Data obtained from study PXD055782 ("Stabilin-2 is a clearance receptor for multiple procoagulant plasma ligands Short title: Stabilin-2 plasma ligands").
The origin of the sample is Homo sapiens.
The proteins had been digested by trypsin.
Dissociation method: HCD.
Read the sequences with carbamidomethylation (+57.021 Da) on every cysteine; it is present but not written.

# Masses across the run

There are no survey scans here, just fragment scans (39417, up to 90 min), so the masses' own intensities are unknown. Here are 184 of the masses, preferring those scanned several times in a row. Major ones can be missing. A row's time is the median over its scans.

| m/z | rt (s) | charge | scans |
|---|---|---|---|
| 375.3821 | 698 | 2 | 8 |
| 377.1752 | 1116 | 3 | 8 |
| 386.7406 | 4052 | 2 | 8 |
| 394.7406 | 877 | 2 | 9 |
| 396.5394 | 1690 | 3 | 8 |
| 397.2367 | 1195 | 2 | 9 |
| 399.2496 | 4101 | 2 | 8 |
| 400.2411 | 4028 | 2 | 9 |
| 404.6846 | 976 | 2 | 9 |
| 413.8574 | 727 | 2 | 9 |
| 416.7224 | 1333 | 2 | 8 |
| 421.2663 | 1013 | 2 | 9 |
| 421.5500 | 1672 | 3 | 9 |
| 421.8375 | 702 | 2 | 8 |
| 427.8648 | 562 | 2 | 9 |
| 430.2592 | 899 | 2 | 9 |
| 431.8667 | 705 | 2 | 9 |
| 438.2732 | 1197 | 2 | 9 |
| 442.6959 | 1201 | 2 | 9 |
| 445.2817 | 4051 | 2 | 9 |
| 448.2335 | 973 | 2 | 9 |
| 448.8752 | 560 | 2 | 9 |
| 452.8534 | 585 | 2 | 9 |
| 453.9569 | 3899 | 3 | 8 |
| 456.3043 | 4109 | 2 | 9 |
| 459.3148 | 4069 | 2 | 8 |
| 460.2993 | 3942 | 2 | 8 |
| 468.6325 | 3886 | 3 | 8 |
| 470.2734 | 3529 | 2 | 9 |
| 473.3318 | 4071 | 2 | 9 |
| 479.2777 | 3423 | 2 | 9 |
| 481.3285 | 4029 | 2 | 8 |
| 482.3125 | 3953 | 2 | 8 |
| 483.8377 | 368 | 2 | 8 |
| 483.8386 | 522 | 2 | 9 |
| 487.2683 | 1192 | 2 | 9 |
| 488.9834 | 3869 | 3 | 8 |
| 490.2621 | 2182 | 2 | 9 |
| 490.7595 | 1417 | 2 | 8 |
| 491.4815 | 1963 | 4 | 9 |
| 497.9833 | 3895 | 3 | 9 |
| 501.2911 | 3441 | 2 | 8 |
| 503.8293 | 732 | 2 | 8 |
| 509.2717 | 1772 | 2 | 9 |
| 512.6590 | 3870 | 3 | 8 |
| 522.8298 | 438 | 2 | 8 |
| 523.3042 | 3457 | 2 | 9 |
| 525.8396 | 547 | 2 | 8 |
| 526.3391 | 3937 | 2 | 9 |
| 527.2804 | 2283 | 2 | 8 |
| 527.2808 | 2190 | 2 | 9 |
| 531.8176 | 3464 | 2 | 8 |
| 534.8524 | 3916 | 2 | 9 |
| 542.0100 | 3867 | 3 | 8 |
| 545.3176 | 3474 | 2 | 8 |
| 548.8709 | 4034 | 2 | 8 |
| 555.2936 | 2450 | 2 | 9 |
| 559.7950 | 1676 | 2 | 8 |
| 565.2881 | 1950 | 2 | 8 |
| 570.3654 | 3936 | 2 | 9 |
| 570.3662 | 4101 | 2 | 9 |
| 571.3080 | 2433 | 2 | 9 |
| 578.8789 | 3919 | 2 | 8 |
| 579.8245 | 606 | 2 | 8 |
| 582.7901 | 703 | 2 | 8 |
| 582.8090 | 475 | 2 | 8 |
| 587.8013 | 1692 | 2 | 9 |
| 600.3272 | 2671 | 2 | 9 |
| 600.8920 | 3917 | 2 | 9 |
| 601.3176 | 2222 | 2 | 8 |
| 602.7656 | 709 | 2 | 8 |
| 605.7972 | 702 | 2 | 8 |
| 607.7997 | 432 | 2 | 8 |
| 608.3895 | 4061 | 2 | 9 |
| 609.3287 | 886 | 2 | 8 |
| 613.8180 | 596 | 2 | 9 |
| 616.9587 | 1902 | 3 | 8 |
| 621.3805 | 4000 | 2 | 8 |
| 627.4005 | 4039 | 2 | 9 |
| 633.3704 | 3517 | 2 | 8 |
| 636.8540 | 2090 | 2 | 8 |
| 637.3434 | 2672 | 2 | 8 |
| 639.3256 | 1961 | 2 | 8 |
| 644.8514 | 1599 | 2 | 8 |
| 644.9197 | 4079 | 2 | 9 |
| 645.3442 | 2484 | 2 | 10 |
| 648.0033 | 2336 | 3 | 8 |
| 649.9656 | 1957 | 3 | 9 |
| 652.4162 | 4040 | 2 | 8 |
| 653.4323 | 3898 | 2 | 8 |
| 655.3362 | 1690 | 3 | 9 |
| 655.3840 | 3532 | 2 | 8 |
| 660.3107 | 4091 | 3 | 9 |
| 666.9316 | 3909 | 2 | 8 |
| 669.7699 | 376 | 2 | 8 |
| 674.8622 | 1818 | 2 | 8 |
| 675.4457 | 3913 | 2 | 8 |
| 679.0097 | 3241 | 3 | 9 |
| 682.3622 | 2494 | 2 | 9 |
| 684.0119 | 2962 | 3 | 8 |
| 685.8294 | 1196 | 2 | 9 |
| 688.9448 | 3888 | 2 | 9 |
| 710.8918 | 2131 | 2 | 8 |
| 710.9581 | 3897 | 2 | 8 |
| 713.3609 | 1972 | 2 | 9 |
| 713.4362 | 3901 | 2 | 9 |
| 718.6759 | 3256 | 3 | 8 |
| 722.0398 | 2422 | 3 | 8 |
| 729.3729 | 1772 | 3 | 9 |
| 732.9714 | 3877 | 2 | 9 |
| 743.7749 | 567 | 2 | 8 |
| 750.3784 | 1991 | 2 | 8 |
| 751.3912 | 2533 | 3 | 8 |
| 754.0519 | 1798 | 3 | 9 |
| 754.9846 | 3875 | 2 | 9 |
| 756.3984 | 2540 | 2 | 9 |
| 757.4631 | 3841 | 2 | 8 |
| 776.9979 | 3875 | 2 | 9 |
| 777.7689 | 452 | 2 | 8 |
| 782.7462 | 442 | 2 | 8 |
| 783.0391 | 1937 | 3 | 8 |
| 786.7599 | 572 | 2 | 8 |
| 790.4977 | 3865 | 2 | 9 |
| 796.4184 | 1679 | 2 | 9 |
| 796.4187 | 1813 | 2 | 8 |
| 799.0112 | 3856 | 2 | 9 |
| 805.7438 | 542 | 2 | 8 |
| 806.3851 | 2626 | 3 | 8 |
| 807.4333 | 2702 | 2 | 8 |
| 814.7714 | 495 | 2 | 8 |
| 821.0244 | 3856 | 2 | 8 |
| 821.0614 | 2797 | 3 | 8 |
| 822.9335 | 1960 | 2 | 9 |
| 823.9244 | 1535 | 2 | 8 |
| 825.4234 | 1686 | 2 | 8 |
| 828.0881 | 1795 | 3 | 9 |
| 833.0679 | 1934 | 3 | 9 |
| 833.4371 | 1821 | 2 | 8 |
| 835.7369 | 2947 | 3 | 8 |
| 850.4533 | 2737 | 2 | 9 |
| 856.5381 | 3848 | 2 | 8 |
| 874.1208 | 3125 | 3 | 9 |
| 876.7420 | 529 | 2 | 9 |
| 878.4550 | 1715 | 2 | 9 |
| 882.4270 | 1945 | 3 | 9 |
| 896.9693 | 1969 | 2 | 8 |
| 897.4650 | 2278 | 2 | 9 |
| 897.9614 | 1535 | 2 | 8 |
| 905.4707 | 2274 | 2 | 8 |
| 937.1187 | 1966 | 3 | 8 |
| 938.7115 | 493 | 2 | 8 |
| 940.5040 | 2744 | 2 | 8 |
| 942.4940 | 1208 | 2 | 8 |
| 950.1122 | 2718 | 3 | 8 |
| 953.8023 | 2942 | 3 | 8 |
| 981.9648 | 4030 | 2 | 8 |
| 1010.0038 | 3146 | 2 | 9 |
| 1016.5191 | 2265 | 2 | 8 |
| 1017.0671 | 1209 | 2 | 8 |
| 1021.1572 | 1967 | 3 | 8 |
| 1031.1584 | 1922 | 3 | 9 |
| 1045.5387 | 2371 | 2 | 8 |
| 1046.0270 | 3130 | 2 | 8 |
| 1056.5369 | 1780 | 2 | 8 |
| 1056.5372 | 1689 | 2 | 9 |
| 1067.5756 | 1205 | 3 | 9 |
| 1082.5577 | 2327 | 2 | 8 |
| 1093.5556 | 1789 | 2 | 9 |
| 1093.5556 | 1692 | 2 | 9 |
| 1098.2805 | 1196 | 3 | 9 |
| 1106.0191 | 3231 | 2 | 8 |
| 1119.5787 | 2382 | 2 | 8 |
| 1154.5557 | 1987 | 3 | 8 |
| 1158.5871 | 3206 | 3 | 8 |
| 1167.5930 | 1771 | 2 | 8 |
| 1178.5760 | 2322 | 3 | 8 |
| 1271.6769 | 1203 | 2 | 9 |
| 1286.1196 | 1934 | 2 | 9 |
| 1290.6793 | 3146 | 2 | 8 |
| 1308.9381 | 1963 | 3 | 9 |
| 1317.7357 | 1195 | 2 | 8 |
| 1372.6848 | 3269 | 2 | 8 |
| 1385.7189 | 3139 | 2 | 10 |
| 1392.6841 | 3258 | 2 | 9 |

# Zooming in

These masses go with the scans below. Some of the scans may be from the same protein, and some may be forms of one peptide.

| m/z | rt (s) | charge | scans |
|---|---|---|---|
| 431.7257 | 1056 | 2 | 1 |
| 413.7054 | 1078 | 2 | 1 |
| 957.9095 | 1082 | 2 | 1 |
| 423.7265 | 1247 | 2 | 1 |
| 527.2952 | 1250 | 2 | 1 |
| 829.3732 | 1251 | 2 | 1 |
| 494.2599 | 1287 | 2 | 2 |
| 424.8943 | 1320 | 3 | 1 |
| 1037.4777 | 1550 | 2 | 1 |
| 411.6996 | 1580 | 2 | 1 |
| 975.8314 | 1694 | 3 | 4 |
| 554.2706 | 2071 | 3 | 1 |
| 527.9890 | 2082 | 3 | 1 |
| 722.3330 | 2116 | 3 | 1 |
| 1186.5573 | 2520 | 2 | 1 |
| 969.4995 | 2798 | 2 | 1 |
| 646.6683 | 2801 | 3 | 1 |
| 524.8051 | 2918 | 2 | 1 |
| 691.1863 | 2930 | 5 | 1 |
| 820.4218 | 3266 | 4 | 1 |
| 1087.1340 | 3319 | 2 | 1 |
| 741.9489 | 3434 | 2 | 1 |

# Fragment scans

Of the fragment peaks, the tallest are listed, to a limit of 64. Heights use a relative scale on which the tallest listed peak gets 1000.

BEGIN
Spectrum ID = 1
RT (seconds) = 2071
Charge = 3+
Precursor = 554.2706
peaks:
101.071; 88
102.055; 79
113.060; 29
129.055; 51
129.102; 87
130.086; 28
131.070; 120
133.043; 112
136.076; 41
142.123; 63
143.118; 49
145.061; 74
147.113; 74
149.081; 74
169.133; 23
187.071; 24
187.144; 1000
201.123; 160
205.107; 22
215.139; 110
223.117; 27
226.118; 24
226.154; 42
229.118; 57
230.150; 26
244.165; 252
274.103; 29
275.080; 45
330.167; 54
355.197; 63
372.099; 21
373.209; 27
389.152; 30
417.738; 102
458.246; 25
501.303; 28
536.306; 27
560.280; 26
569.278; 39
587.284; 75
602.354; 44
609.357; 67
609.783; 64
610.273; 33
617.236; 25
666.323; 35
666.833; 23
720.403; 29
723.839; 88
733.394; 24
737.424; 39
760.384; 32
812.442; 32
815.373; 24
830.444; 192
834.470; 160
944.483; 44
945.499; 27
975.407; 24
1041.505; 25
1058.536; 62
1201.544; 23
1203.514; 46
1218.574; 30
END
Possible peptides: {"TIDLCNNPMTKEPK": "very high, 99%"}
Protein: UDP-glucose:glycoprotein glucosyltransferase 1 (UGGT1, Q9NYU2)
Assigned peaks: 147.113 y1; 244.165 y2; 373.209 y3; 501.303 y4; 602.354 y5; 733.394 y6; 830.444 y7; 944.483 y8; 1058.536 y9; 1218.574 y10; 609.783 y10^2; 666.323 y11^2; 723.839 y12^2; 215.139 b2; 330.167 b3; 129.102 y1-H2O; 130.086 y1-NH3; 226.154 y2-H2O; 355.197 y3-H2O; 812.442 y7-H2O; 1041.505 y9-NH3; 1201.544 y10-NH3; 187.144 a2; 201.123 internal ID-CO; 229.118 internal ID; 230.150 internal TK; 275.080 internal CN; 458.246 internal PMTK; 587.284 internal PMTKE; 102.055 E immonium; 133.043 C(cam) immonium

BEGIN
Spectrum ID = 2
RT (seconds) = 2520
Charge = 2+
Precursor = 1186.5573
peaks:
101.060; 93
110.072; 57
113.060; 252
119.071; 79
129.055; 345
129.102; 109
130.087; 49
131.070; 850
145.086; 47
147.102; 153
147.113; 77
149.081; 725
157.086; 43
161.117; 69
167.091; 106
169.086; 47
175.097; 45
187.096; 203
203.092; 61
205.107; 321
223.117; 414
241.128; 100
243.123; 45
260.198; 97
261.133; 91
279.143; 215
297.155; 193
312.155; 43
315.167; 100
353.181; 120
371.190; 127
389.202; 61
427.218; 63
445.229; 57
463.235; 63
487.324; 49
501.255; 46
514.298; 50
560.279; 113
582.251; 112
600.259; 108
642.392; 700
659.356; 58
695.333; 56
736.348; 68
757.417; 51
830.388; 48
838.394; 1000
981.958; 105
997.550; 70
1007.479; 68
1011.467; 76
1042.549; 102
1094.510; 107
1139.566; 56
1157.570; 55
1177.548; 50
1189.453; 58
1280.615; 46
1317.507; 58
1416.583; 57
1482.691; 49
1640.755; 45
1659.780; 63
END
Possible peptides: {"QVTSN(-nh3)SLSGTQEDGLDDPRLEK": "very low, 25%", "Q(-nh3)VTSNSLSGTQEDGLDDPRLEK": "very low, 10%", "other": "moderate, 65%"}
Protein: Alpha-2-macroglobulin receptor-associated protein (LRPAP1, P30533), if the peptide is right
Assigned peaks, taking the likeliest candidate: 147.113 y1; 642.392 y5; 757.417 y6; 1042.549 y9; 1157.570 y10; 1659.780 y15; 830.388 y15^2; 600.259 b6; 129.102 y1-H2O; 130.087 y1-NH3; 1139.566 y10-H2O; 312.155 b3-NH3; 582.251 b6-H2O; 695.333 b7-H2O; 1177.548 precursor-H2O^2

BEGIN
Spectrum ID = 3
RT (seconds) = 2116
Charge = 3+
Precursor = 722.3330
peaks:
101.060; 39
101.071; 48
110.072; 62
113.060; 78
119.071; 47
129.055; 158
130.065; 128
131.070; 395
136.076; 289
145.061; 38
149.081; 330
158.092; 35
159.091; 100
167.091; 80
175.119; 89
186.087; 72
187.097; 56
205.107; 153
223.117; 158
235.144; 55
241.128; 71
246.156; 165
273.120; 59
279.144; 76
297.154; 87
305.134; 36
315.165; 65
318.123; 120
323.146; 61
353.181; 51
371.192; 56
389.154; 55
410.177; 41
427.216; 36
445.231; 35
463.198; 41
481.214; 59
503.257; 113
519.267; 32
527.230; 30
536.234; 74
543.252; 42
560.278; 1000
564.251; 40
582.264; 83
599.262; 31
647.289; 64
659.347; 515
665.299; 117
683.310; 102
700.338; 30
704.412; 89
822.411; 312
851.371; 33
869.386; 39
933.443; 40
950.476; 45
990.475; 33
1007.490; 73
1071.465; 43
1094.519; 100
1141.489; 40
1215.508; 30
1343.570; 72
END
Possible peptides: no peptide assigned

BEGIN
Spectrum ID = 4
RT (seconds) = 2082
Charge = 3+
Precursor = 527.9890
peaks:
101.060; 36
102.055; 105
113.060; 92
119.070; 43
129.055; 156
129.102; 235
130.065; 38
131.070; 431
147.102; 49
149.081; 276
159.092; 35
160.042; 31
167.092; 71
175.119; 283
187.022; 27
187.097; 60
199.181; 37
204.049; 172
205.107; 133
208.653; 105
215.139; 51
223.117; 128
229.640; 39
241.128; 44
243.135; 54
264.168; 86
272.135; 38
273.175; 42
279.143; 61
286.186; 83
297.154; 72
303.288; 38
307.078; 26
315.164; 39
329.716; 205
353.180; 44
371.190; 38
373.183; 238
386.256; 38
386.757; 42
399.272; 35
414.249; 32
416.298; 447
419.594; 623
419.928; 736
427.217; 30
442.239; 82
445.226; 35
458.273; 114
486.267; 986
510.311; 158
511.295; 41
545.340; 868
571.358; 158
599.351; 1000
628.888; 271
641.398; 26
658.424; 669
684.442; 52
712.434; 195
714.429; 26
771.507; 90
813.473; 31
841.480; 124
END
Possible peptides: none found

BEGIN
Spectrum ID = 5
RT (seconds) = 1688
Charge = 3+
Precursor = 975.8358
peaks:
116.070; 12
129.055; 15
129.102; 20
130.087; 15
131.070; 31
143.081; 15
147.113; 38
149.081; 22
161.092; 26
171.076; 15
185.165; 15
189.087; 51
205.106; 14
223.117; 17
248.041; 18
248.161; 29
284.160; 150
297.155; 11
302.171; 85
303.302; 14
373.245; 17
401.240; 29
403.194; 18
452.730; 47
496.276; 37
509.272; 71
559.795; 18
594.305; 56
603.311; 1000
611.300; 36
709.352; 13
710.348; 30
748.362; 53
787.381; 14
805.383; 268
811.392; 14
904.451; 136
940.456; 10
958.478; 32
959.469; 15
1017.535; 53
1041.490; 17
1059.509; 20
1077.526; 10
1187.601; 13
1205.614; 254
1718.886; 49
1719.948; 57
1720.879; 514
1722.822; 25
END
Possible peptides: {"M(ox)ITSVLEKEASKMQQSGHPWSGPKPR": "low, 40%", "MITSVLEKEASKM(ox)QQSGHPWSGPKPR": "very low, 15%", "other": "low, 45%"}
Protein: Peroxisomal bifunctional enzyme (EHHADH, Q08426), if the peptide is right
Assigned peaks, taking the likeliest candidate: 559.795 b10^2; 1205.614 b11; 603.311 b11^2; 1720.879 b15; 904.451 b16^2; 1187.601 b11-H2O; 594.305 b11-H2O^2; 161.092 internal TS-CO; 171.076 internal TS-H2O; 189.087 internal TS; 284.160 internal ITS-H2O; 302.171 internal ITS; 401.240 internal ITSV

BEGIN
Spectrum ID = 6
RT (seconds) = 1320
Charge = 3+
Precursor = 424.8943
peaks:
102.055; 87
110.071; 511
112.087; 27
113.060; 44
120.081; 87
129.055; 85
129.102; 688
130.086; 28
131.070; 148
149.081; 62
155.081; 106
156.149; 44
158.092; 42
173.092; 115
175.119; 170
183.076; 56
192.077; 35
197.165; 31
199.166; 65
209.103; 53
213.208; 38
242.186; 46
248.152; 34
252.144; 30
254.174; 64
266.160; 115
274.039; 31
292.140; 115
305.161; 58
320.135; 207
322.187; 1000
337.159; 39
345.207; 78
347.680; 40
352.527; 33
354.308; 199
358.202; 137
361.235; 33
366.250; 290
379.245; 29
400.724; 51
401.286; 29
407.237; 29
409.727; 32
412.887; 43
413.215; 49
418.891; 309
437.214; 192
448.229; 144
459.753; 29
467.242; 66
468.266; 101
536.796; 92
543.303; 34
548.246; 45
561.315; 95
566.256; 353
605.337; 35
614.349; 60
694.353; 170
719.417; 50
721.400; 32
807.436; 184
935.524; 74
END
Possible peptides: {"EAHKLKEDFR": "very high, 99%"}
Protein: ERO1-like protein alpha (ERO1A, Q96HE7)
Assigned peaks: 175.119 y1; 322.187 y2; 437.214 y3; 566.256 y4; 694.353 y5; 347.680 y5^2; 807.436 y6; 935.524 y7; 468.266 y7^2; 536.796 y8^2; 358.202 y8^3; 158.092 y1-NH3; 305.161 y2-NH3; 548.246 y4-H2O; 459.753 y7-NH3^2; 183.076 b2-H2O; 320.135 b3-H2O; 448.229 b4-H2O; 561.315 b5-H2O; 345.207 b6-H2O^2; 409.727 b7-H2O^2; 467.242 b8-H2O^2; 102.055 a1; 173.092 a2; 418.891 precursor-H2O^3; 209.103 internal AH; 242.186 internal KL; 266.160 internal HK; 379.245 internal HKL; 110.071 H immonium; 112.087 R-NH3 immonium; 120.081 F immonium

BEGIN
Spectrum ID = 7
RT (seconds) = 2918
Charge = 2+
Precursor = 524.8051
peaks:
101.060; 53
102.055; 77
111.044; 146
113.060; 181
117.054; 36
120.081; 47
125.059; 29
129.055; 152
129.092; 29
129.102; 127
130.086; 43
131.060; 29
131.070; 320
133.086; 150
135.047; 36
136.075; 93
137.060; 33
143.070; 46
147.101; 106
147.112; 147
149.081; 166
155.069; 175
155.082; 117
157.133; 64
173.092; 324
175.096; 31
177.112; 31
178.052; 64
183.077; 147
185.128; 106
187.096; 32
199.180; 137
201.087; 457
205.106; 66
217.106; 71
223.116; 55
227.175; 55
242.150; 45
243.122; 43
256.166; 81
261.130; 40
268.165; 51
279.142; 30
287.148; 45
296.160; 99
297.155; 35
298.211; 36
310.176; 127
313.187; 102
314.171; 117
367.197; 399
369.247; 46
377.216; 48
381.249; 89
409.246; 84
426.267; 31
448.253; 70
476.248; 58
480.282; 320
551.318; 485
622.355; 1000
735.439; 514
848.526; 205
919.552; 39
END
Possible peptides: {"EALLAALGYK": "very high, 99%"}
Protein: Multiple myeloma tumor-associated protein 2 (MMTAG2, Q9BU76)
Assigned peaks: 147.112 y1; 310.176 y2; 367.197 y3; 480.282 y4; 551.318 y5; 622.355 y6; 735.439 y7; 848.526 y8; 919.552 y9; 201.087 b2; 314.171 b3; 129.102 y1-H2O; 130.086 y1-NH3; 183.077 b2-H2O; 296.160 b3-H2O; 409.246 b4-H2O; 102.055 a1; 173.092 a2; 157.133 internal AL-CO; 185.128 internal AL; 199.180 internal LL-CO; 227.175 internal LL; 242.150 internal ALG; 256.166 internal LAA; 298.211 internal ALL; 313.187 internal AALG; 369.247 internal ALLA; 136.075 Y immonium

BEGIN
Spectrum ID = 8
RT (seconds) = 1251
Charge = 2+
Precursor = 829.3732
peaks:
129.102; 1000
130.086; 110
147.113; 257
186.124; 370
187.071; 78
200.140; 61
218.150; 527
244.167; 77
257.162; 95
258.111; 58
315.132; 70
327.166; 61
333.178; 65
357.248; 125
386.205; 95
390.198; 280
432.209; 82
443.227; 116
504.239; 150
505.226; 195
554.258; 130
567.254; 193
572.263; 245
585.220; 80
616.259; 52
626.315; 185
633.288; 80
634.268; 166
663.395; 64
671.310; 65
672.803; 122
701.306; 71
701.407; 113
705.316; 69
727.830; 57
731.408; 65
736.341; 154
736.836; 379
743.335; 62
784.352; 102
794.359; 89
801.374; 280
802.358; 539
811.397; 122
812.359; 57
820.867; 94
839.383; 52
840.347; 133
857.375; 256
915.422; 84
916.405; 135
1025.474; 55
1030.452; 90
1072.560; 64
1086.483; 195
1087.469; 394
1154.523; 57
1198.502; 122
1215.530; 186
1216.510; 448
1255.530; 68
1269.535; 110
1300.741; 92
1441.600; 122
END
Possible peptides: {"ADAGKEGNNPAENGDAK": "very high, 99%"}
Protein: Non-histone chromosomal protein HMG-17 (HMGN2, P05204)
Assigned peaks: 147.113 y1; 218.150 y2; 333.178 y3; 390.198 y4; 504.239 y5; 633.288 y6; 801.374 y8; 915.422 y9; 1086.483 y11; 1215.530 y12; 736.341 y15^2; 187.071 b2; 258.111 b3; 315.132 b4; 443.227 b5; 572.263 b6; 743.335 b8; 857.375 b9; 1025.474 b11; 1154.523 b12; 129.102 y1-H2O; 130.086 y1-NH3; 200.140 y2-H2O; 616.259 y6-NH3; 784.352 y8-NH3; 1198.502 y12-NH3; 727.830 y15-NH3^2; 554.258 b6-H2O; 840.347 b9-NH3; 820.867 precursor-NH3^2; 257.162 internal AGK; 386.205 internal AGKE

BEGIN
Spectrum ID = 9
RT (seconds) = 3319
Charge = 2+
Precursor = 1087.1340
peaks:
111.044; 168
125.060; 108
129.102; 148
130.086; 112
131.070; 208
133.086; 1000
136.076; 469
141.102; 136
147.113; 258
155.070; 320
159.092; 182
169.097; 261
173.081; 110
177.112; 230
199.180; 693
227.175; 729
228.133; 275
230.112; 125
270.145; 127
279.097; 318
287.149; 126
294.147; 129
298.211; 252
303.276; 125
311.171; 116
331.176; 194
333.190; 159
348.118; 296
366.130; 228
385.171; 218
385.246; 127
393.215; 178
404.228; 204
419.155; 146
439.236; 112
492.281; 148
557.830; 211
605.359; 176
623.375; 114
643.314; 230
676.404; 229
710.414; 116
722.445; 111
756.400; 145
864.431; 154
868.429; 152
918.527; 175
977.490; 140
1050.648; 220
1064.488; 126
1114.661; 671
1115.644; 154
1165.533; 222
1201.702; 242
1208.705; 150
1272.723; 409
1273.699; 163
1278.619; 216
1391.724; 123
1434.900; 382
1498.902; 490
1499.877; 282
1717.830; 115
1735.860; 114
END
Possible peptides: {"FQTAARILASPVELALVVM(ox)K": "high, 90%"}
Protein: UDP-glucose:glycoprotein glucosyltransferase 1 (UGGT1, Q9NYU2)
Assigned peaks: 147.113 y1; 294.147 y2; 393.215 y3; 492.281 y4; 605.359 y5; 676.404 y6; 918.527 y8; 1114.661 y10; 557.830 y10^2; 1201.702 y11; 1272.723 y12; 1498.902 y14; 129.102 y1-H2O; 130.086 y1-NH3; 1050.648 y10-CH4SO; 298.211 internal ILA; 385.246 internal ILAS; 623.375 internal PVELAL

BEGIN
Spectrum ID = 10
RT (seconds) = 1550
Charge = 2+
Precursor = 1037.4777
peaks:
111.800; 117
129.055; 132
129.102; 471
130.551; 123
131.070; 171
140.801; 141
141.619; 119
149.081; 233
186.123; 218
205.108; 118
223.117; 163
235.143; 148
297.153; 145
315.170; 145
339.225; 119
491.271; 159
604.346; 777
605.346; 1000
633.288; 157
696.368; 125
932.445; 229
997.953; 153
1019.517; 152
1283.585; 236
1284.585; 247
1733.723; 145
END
Possible peptides: no peptide assigned

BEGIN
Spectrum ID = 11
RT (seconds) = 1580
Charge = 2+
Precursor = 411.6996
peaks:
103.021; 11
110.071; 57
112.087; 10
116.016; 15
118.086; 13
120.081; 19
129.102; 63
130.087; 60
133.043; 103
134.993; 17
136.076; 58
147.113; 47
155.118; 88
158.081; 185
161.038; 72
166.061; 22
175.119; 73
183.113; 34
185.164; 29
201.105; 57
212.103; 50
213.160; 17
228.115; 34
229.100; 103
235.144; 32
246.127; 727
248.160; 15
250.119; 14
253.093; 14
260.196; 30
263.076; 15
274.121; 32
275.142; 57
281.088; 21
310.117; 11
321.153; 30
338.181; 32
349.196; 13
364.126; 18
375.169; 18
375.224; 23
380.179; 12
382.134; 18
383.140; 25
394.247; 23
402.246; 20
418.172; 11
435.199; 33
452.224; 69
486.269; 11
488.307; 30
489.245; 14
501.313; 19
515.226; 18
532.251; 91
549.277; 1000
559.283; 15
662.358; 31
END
Possible peptides: {"CLM(ox)GLGR": "moderate, 80%", "other": "very low, 20%"}
Protein: Beta-defensin 129 (DEFB129, Q9H1M3), if the peptide is right
Assigned peaks: 175.119 y1; 402.246 y4; 549.277 y5; 275.142 y5^2; 662.358 y6; 274.121 b2; 532.251 y5-NH3; 133.043 a1; 246.127 a2; 375.169 internal M(ox)GLG; 112.087 R-NH3 immonium

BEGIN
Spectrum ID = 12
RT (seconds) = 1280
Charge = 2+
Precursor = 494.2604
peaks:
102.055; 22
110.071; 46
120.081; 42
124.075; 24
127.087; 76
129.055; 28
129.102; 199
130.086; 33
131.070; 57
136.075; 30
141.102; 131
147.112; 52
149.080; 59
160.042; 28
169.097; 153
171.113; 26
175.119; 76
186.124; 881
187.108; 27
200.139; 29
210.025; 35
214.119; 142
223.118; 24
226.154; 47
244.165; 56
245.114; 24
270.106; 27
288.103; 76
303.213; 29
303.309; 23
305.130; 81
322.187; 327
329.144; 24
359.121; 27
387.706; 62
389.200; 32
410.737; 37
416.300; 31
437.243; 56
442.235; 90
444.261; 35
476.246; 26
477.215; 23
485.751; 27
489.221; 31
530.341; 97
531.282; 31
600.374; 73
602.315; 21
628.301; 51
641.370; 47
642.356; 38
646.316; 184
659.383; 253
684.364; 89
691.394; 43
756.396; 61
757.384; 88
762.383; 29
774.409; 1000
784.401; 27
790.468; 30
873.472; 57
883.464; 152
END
Possible peptides: {"NVDENIRK": "high, 90%"}
Protein: Pinin (PNN, Q9H307)
Assigned peaks: 147.112 y1; 303.213 y2; 416.300 y3; 530.341 y4; 659.383 y5; 774.409 y6; 387.706 y6^2; 873.472 y7; 437.243 y7^2; 214.119 b2; 329.144 b3; 129.102 y1-H2O; 130.086 y1-NH3; 641.370 y5-H2O; 642.356 y5-NH3; 756.396 y6-H2O; 757.384 y6-NH3; 186.124 a2; 485.751 precursor-NH3^2; 359.121 internal DEN; 102.055 E immonium

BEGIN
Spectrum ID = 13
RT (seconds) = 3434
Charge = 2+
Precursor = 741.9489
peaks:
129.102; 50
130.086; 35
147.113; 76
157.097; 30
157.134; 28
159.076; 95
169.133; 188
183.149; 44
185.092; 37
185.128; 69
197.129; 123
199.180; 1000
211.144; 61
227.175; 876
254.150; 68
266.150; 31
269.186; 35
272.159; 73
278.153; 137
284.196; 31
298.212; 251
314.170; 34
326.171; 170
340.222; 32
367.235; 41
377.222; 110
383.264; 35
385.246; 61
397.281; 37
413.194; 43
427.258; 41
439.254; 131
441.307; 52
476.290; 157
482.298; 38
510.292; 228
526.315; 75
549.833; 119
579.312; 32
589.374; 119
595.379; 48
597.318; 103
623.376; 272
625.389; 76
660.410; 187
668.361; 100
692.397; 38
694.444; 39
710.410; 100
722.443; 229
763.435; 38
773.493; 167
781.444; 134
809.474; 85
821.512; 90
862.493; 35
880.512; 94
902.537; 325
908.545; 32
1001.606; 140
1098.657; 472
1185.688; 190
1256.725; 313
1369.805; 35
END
Possible peptides: {"ILASPVELALVVMK": "very high, 99%"}
Protein: UDP-glucose:glycoprotein glucosyltransferase 1 (UGGT1, Q9NYU2)
Assigned peaks: 147.113 y1; 278.153 y2; 377.222 y3; 476.290 y4; 589.374 y5; 660.410 y6; 773.493 y7; 902.537 y8; 1001.606 y9; 1098.657 y10; 549.833 y10^2; 1185.688 y11; 1256.725 y12; 1369.805 y13; 227.175 b2; 298.212 b3; 385.246 b4; 482.298 b5; 710.410 b7; 129.102 y1-H2O; 130.086 y1-NH3; 367.235 b4-H2O; 692.397 b7-H2O; 199.180 a2; 157.097 internal SP-CO; 157.134 internal LA-CO; 159.076 internal AS; 169.133 internal PV-CO; 185.092 internal SP; 185.128 internal LA; 197.129 internal PV; 254.150 internal LAS-H2O; 272.159 internal LAS; 284.196 internal ALV; 314.170 internal ELA; 326.171 internal PVE; 383.264 internal ALVV; 397.281 internal LALV; 439.254 internal PVEL; 510.292 internal PVELA; 623.376 internal PVELAL

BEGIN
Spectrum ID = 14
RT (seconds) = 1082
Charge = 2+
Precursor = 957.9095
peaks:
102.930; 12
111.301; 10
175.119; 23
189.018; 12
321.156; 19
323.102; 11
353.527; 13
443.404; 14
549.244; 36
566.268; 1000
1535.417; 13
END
Possible peptides: no reliable match

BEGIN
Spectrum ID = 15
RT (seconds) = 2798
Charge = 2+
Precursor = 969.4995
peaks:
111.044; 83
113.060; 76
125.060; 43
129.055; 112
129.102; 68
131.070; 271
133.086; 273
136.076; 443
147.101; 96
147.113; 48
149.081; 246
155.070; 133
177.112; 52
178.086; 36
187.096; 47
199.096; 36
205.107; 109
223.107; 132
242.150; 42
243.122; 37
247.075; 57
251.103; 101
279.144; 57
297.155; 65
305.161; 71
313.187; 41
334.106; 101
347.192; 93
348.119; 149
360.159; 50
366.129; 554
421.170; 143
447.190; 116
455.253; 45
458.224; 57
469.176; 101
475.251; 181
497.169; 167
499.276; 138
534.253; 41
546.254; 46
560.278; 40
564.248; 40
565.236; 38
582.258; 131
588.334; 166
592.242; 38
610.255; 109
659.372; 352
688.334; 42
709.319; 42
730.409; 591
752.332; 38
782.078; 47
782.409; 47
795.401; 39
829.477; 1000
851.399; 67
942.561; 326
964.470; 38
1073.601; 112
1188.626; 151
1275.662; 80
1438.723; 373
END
Possible peptides: {"TIAKSGTKACMEALQAEK isolated at M+1": "low, 50%", "other": "low, 50%"}
Protein: Putative heat shock protein HSP 90-beta-3 (HSP90AB3P, Q58FF7), if the peptide is right
Assigned peaks: 147.113 y1; 347.192 y3; 475.251 y4; 588.334 y5; 659.372 b7; 129.102 y1-H2O; 458.224 y4-NH3

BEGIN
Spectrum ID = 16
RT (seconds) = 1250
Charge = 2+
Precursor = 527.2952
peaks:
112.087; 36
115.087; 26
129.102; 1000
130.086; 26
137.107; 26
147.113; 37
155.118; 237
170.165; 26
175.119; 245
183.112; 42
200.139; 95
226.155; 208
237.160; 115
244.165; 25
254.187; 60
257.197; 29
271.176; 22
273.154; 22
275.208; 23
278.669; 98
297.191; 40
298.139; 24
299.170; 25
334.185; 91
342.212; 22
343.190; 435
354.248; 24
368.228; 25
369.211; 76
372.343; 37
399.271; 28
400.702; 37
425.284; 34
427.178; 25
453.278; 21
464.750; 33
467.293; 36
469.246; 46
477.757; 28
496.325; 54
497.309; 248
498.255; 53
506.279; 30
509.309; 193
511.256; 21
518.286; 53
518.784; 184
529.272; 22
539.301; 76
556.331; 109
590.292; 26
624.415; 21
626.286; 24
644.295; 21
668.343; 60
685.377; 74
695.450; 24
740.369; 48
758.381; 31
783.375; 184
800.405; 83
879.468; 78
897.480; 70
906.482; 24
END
Possible peptides: {"(+26)-VKDEPQRR": "moderate, 80%", "other": "very low, 20%"}
Protein: Non-histone chromosomal protein HMG-17 (HMGN2, P05204) (or a close relative), if the peptide is right
Assigned peaks: 175.119 y1; 556.331 y4; 278.669 y4^2; 685.377 y5; 343.190 y5^2; 800.405 y6; 400.702 y6^2; 464.750 y7^2; 254.187 b2; 369.211 b3; 498.255 b4; 879.468 b7; 539.301 y4-NH3; 668.343 y5-NH3; 334.185 y5-H2O^2; 783.375 y6-NH3; 237.160 b2-NH3; 518.286 precursor-H2O^2; 518.784 precursor-NH3^2; 112.087 R-NH3 immonium

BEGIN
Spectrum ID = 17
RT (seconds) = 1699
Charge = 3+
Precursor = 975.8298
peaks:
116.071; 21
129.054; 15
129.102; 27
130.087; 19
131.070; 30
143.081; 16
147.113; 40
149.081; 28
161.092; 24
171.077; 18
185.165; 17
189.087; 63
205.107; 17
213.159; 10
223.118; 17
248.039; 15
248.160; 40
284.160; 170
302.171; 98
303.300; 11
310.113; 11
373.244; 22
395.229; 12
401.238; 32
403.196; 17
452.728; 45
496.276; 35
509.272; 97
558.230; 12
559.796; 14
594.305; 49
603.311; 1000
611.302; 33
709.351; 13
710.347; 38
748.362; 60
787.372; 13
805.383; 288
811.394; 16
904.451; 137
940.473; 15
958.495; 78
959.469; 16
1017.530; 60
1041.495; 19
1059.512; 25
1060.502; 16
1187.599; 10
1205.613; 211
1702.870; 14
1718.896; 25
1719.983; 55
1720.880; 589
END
Possible peptides: {"M(ox)ITSVLEKEASKMQQSGHPWSGPKPR": "low, 45%", "MITSVLEKEASKM(ox)QQSGHPWSGPKPR": "very low, 15%", "other": "low, 40%"}
Protein: Peroxisomal bifunctional enzyme (EHHADH, Q08426), if the peptide is right
Assigned peaks, taking the likeliest candidate: 559.796 b10^2; 1205.613 b11; 603.311 b11^2; 1720.880 b15; 904.451 b16^2; 1187.599 b11-H2O; 594.305 b11-H2O^2; 1702.870 b15-H2O; 1041.495 b19-NH3^2; 161.092 internal TS-CO; 171.077 internal TS-H2O; 185.165 internal VL-CO; 189.087 internal TS; 213.159 internal VL; 284.160 internal ITS-H2O; 302.171 internal ITS; 401.238 internal ITSV

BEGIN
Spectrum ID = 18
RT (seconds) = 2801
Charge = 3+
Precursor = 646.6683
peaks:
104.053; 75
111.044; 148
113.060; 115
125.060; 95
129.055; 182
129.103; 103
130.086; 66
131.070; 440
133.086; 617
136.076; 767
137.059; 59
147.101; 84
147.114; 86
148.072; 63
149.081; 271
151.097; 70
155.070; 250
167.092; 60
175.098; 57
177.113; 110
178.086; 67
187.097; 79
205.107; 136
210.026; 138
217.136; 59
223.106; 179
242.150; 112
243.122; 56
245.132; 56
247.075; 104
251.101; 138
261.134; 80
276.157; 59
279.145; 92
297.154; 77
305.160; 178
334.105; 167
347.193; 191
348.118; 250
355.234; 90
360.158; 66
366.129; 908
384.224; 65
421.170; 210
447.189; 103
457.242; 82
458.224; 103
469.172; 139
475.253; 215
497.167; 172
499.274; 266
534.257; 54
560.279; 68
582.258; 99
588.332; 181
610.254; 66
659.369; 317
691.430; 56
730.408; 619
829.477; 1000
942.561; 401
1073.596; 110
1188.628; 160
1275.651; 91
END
Possible peptides: {"TIAKSGTKACMEALQAEK isolated at M+1": "high, 90%"}
Protein: Putative heat shock protein HSP 90-beta-3 (HSP90AB3P, Q58FF7)
Assigned peaks: 147.114 y1; 276.157 y2; 347.193 y3; 475.253 y4; 588.332 y5; 659.369 b7; 129.103 y1-H2O; 130.086 y1-NH3; 457.242 y4-H2O; 458.224 y4-NH3; 242.150 b5-H2O^2; 104.053 M immonium

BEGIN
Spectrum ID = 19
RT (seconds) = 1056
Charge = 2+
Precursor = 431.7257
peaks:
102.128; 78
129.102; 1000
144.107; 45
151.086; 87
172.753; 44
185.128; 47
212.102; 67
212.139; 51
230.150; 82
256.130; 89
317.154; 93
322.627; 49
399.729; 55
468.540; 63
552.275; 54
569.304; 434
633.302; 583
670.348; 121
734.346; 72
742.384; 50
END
Possible peptides: {"KTPNQM(ox)K": "high, 95%"}
Protein: Serine/arginine-rich splicing factor 10 (SRSF10, O75494)
Assigned peaks: 633.302 y5; 317.154 y5^2; 734.346 y6; 230.150 b2; 569.304 b5; 129.102 y1-H2O; 670.348 y6-CH4SO; 212.139 b2-H2O; 552.275 b5-NH3; 399.729 precursor-CH4SO^2; 212.102 internal PN

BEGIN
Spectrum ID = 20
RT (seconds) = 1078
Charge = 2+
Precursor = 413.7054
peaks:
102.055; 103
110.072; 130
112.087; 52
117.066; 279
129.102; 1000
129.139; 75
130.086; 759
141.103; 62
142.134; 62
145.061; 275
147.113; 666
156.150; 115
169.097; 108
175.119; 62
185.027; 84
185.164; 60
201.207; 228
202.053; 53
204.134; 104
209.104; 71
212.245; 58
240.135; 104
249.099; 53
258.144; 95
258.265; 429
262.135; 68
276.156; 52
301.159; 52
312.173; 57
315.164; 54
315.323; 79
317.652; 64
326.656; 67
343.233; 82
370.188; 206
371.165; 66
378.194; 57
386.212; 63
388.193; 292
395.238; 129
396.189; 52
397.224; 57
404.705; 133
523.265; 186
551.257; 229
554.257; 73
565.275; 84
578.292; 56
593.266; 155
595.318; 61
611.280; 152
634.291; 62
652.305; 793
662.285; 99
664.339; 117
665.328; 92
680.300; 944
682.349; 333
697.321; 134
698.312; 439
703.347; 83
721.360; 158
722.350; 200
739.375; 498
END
Possible peptides: {"SGSRYEK": "very high, 99%"}
Protein: Serine/arginine-rich splicing factor 10 (SRSF10, O75494)
Assigned peaks: 147.113 y1; 276.156 y2; 595.318 y4; 682.349 y5; 739.375 y6; 370.188 y6^2; 145.061 b2; 388.193 b4; 551.257 b5; 680.300 b6; 129.102 y1-H2O; 130.086 y1-NH3; 258.144 y2-H2O; 578.292 y4-NH3; 664.339 y5-H2O; 665.328 y5-NH3; 721.360 y6-H2O; 722.350 y6-NH3; 371.165 b4-NH3; 662.285 b6-H2O; 117.066 a2; 523.265 a5; 652.305 a6; 404.705 precursor-H2O^2; 301.159 internal GSR; 102.055 E immonium; 112.087 R-NH3 immonium

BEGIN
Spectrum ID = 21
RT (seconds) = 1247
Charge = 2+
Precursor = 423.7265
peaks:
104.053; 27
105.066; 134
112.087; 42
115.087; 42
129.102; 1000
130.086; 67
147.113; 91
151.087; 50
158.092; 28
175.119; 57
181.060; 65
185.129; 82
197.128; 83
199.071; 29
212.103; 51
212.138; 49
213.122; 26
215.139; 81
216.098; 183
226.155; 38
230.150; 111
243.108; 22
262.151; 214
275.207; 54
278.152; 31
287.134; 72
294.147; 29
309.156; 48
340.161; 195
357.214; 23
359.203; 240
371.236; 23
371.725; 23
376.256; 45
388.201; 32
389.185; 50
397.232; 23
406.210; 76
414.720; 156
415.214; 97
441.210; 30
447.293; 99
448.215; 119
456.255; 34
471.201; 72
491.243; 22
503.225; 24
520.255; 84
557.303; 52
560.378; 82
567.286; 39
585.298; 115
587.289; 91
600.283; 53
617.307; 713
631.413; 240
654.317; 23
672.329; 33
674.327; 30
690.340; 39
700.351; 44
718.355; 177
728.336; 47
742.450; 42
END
Against scan 19, this peptide measures about 16.00 Da lighter. The peaks in common include scan 19's b2. Moved by the same mass, divided by the ion's charge: scan 19's y5 to 617.307, y5^2 to 309.156, y6 to 718.355.
Possible peptides: {"KTPNQMK": "high, 90%"}
Protein: Serine/arginine-rich splicing factor 10 (SRSF10, O75494)
Assigned peaks: 147.113 y1; 278.152 y2; 406.210 y3; 520.255 y4; 617.307 y5; 309.156 y5^2; 718.355 y6; 230.150 b2; 700.351 b6; 129.102 y1-H2O; 130.086 y1-NH3; 388.201 y3-H2O; 389.185 y3-NH3; 503.225 y4-NH3; 600.283 y5-NH3; 212.138 b2-H2O; 213.122 b2-NH3; 414.720 precursor-H2O^2; 415.214 precursor-NH3^2; 340.161 internal PNQ; 441.210 internal TPNQ; 471.201 internal PNQM; 104.053 M immonium

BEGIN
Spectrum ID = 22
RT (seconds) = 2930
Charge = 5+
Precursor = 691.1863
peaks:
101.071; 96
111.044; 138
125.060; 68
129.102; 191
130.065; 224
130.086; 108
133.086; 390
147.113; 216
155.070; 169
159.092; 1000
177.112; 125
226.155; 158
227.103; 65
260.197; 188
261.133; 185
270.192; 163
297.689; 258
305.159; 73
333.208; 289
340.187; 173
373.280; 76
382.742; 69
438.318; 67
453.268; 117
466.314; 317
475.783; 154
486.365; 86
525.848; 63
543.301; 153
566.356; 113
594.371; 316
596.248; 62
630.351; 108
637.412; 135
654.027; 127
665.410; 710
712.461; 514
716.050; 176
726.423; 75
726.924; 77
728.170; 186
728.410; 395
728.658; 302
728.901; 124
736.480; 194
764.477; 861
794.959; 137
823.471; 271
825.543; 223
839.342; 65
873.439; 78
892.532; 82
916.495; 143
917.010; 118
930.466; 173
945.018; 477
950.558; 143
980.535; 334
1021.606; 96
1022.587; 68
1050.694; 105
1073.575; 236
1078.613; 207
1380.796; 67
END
Possible peptides: no reliable match

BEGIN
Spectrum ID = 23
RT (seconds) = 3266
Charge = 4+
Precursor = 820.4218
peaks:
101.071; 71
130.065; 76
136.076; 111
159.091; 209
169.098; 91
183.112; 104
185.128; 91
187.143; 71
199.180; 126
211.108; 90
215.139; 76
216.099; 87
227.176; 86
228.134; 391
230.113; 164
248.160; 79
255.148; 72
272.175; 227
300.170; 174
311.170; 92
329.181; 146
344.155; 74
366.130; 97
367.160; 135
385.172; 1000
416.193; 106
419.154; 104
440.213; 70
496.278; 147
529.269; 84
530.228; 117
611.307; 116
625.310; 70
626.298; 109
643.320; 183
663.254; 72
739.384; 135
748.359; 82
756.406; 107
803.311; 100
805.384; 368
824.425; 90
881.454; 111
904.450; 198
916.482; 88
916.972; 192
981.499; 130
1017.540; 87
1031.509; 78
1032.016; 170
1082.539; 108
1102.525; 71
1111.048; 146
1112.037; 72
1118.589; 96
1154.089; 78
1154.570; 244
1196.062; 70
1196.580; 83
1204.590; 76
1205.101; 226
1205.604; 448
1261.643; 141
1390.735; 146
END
Possible peptides: no reliable match

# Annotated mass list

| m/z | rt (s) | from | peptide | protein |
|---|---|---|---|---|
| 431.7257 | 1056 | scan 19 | KTPNQM(ox)K | SRSF10 |
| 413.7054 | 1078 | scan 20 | SGSRYEK | SRSF10 |
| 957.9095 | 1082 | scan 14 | unlabelled | - |
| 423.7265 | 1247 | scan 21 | KTPNQMK | SRSF10 |
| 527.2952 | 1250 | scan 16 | (+26)-VKDEPQRR (uncertain) | HMGN2 (or a close relative), if the peptide is right |
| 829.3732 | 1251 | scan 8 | ADAGKEGNNPAENGDAK | HMGN2 |
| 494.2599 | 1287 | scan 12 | NVDENIRK | PNN |
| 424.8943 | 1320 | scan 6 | EAHKLKEDFR | ERO1A |
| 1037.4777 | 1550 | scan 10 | unlabelled | - |
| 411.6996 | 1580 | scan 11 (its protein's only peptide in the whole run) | CLM(ox)GLGR (uncertain) | DEFB129, if the peptide is right (rests on one peptide) |
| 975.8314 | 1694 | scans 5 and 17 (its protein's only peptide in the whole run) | M(ox)ITSVLEKEASKMQQSGHPWSGPKPR (only a guess) | EHHADH, if the peptide is right (rests on one peptide) |
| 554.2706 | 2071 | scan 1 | TIDLCNNPMTKEPK | UGGT1 |
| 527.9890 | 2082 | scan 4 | unlabelled | - |
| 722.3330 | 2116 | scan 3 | unlabelled | - |
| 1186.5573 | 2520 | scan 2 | QVTSN(-nh3)SLSGTQEDGLDDPRLEK (only a guess) | LRPAP1, if the peptide is right |
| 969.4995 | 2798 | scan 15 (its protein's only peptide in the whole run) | TIAKSGTKACMEALQAEK isolated at M+1 (only a guess) | HSP90AB3P, if the peptide is right (rests on one peptide) |
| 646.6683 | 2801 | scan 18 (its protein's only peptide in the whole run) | TIAKSGTKACMEALQAEK isolated at M+1 | HSP90AB3P (rests on one peptide) |
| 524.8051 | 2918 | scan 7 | EALLAALGYK | MMTAG2 |
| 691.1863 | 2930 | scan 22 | unlabelled | - |
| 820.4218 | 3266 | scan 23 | unlabelled | - |
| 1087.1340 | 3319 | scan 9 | FQTAARILASPVELALVVM(ox)K | UGGT1 |
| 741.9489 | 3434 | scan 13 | ILASPVELALVVMK | UGGT1 |

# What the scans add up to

- Scans 1, 9 and 13: 3 peptides of UDP-glucose:glycoprotein glucosyltransferase 1 (UGGT1, Q9NYU2). These scans cover residues 328-347 and 1489-1502 of its 1555 residues.
- Scans 19, 20 and 21: 2 peptides of Serine/arginine-rich splicing factor 10 (SRSF10, O75494). These scans cover residues 91-97 and 219-225 of its 262 residues.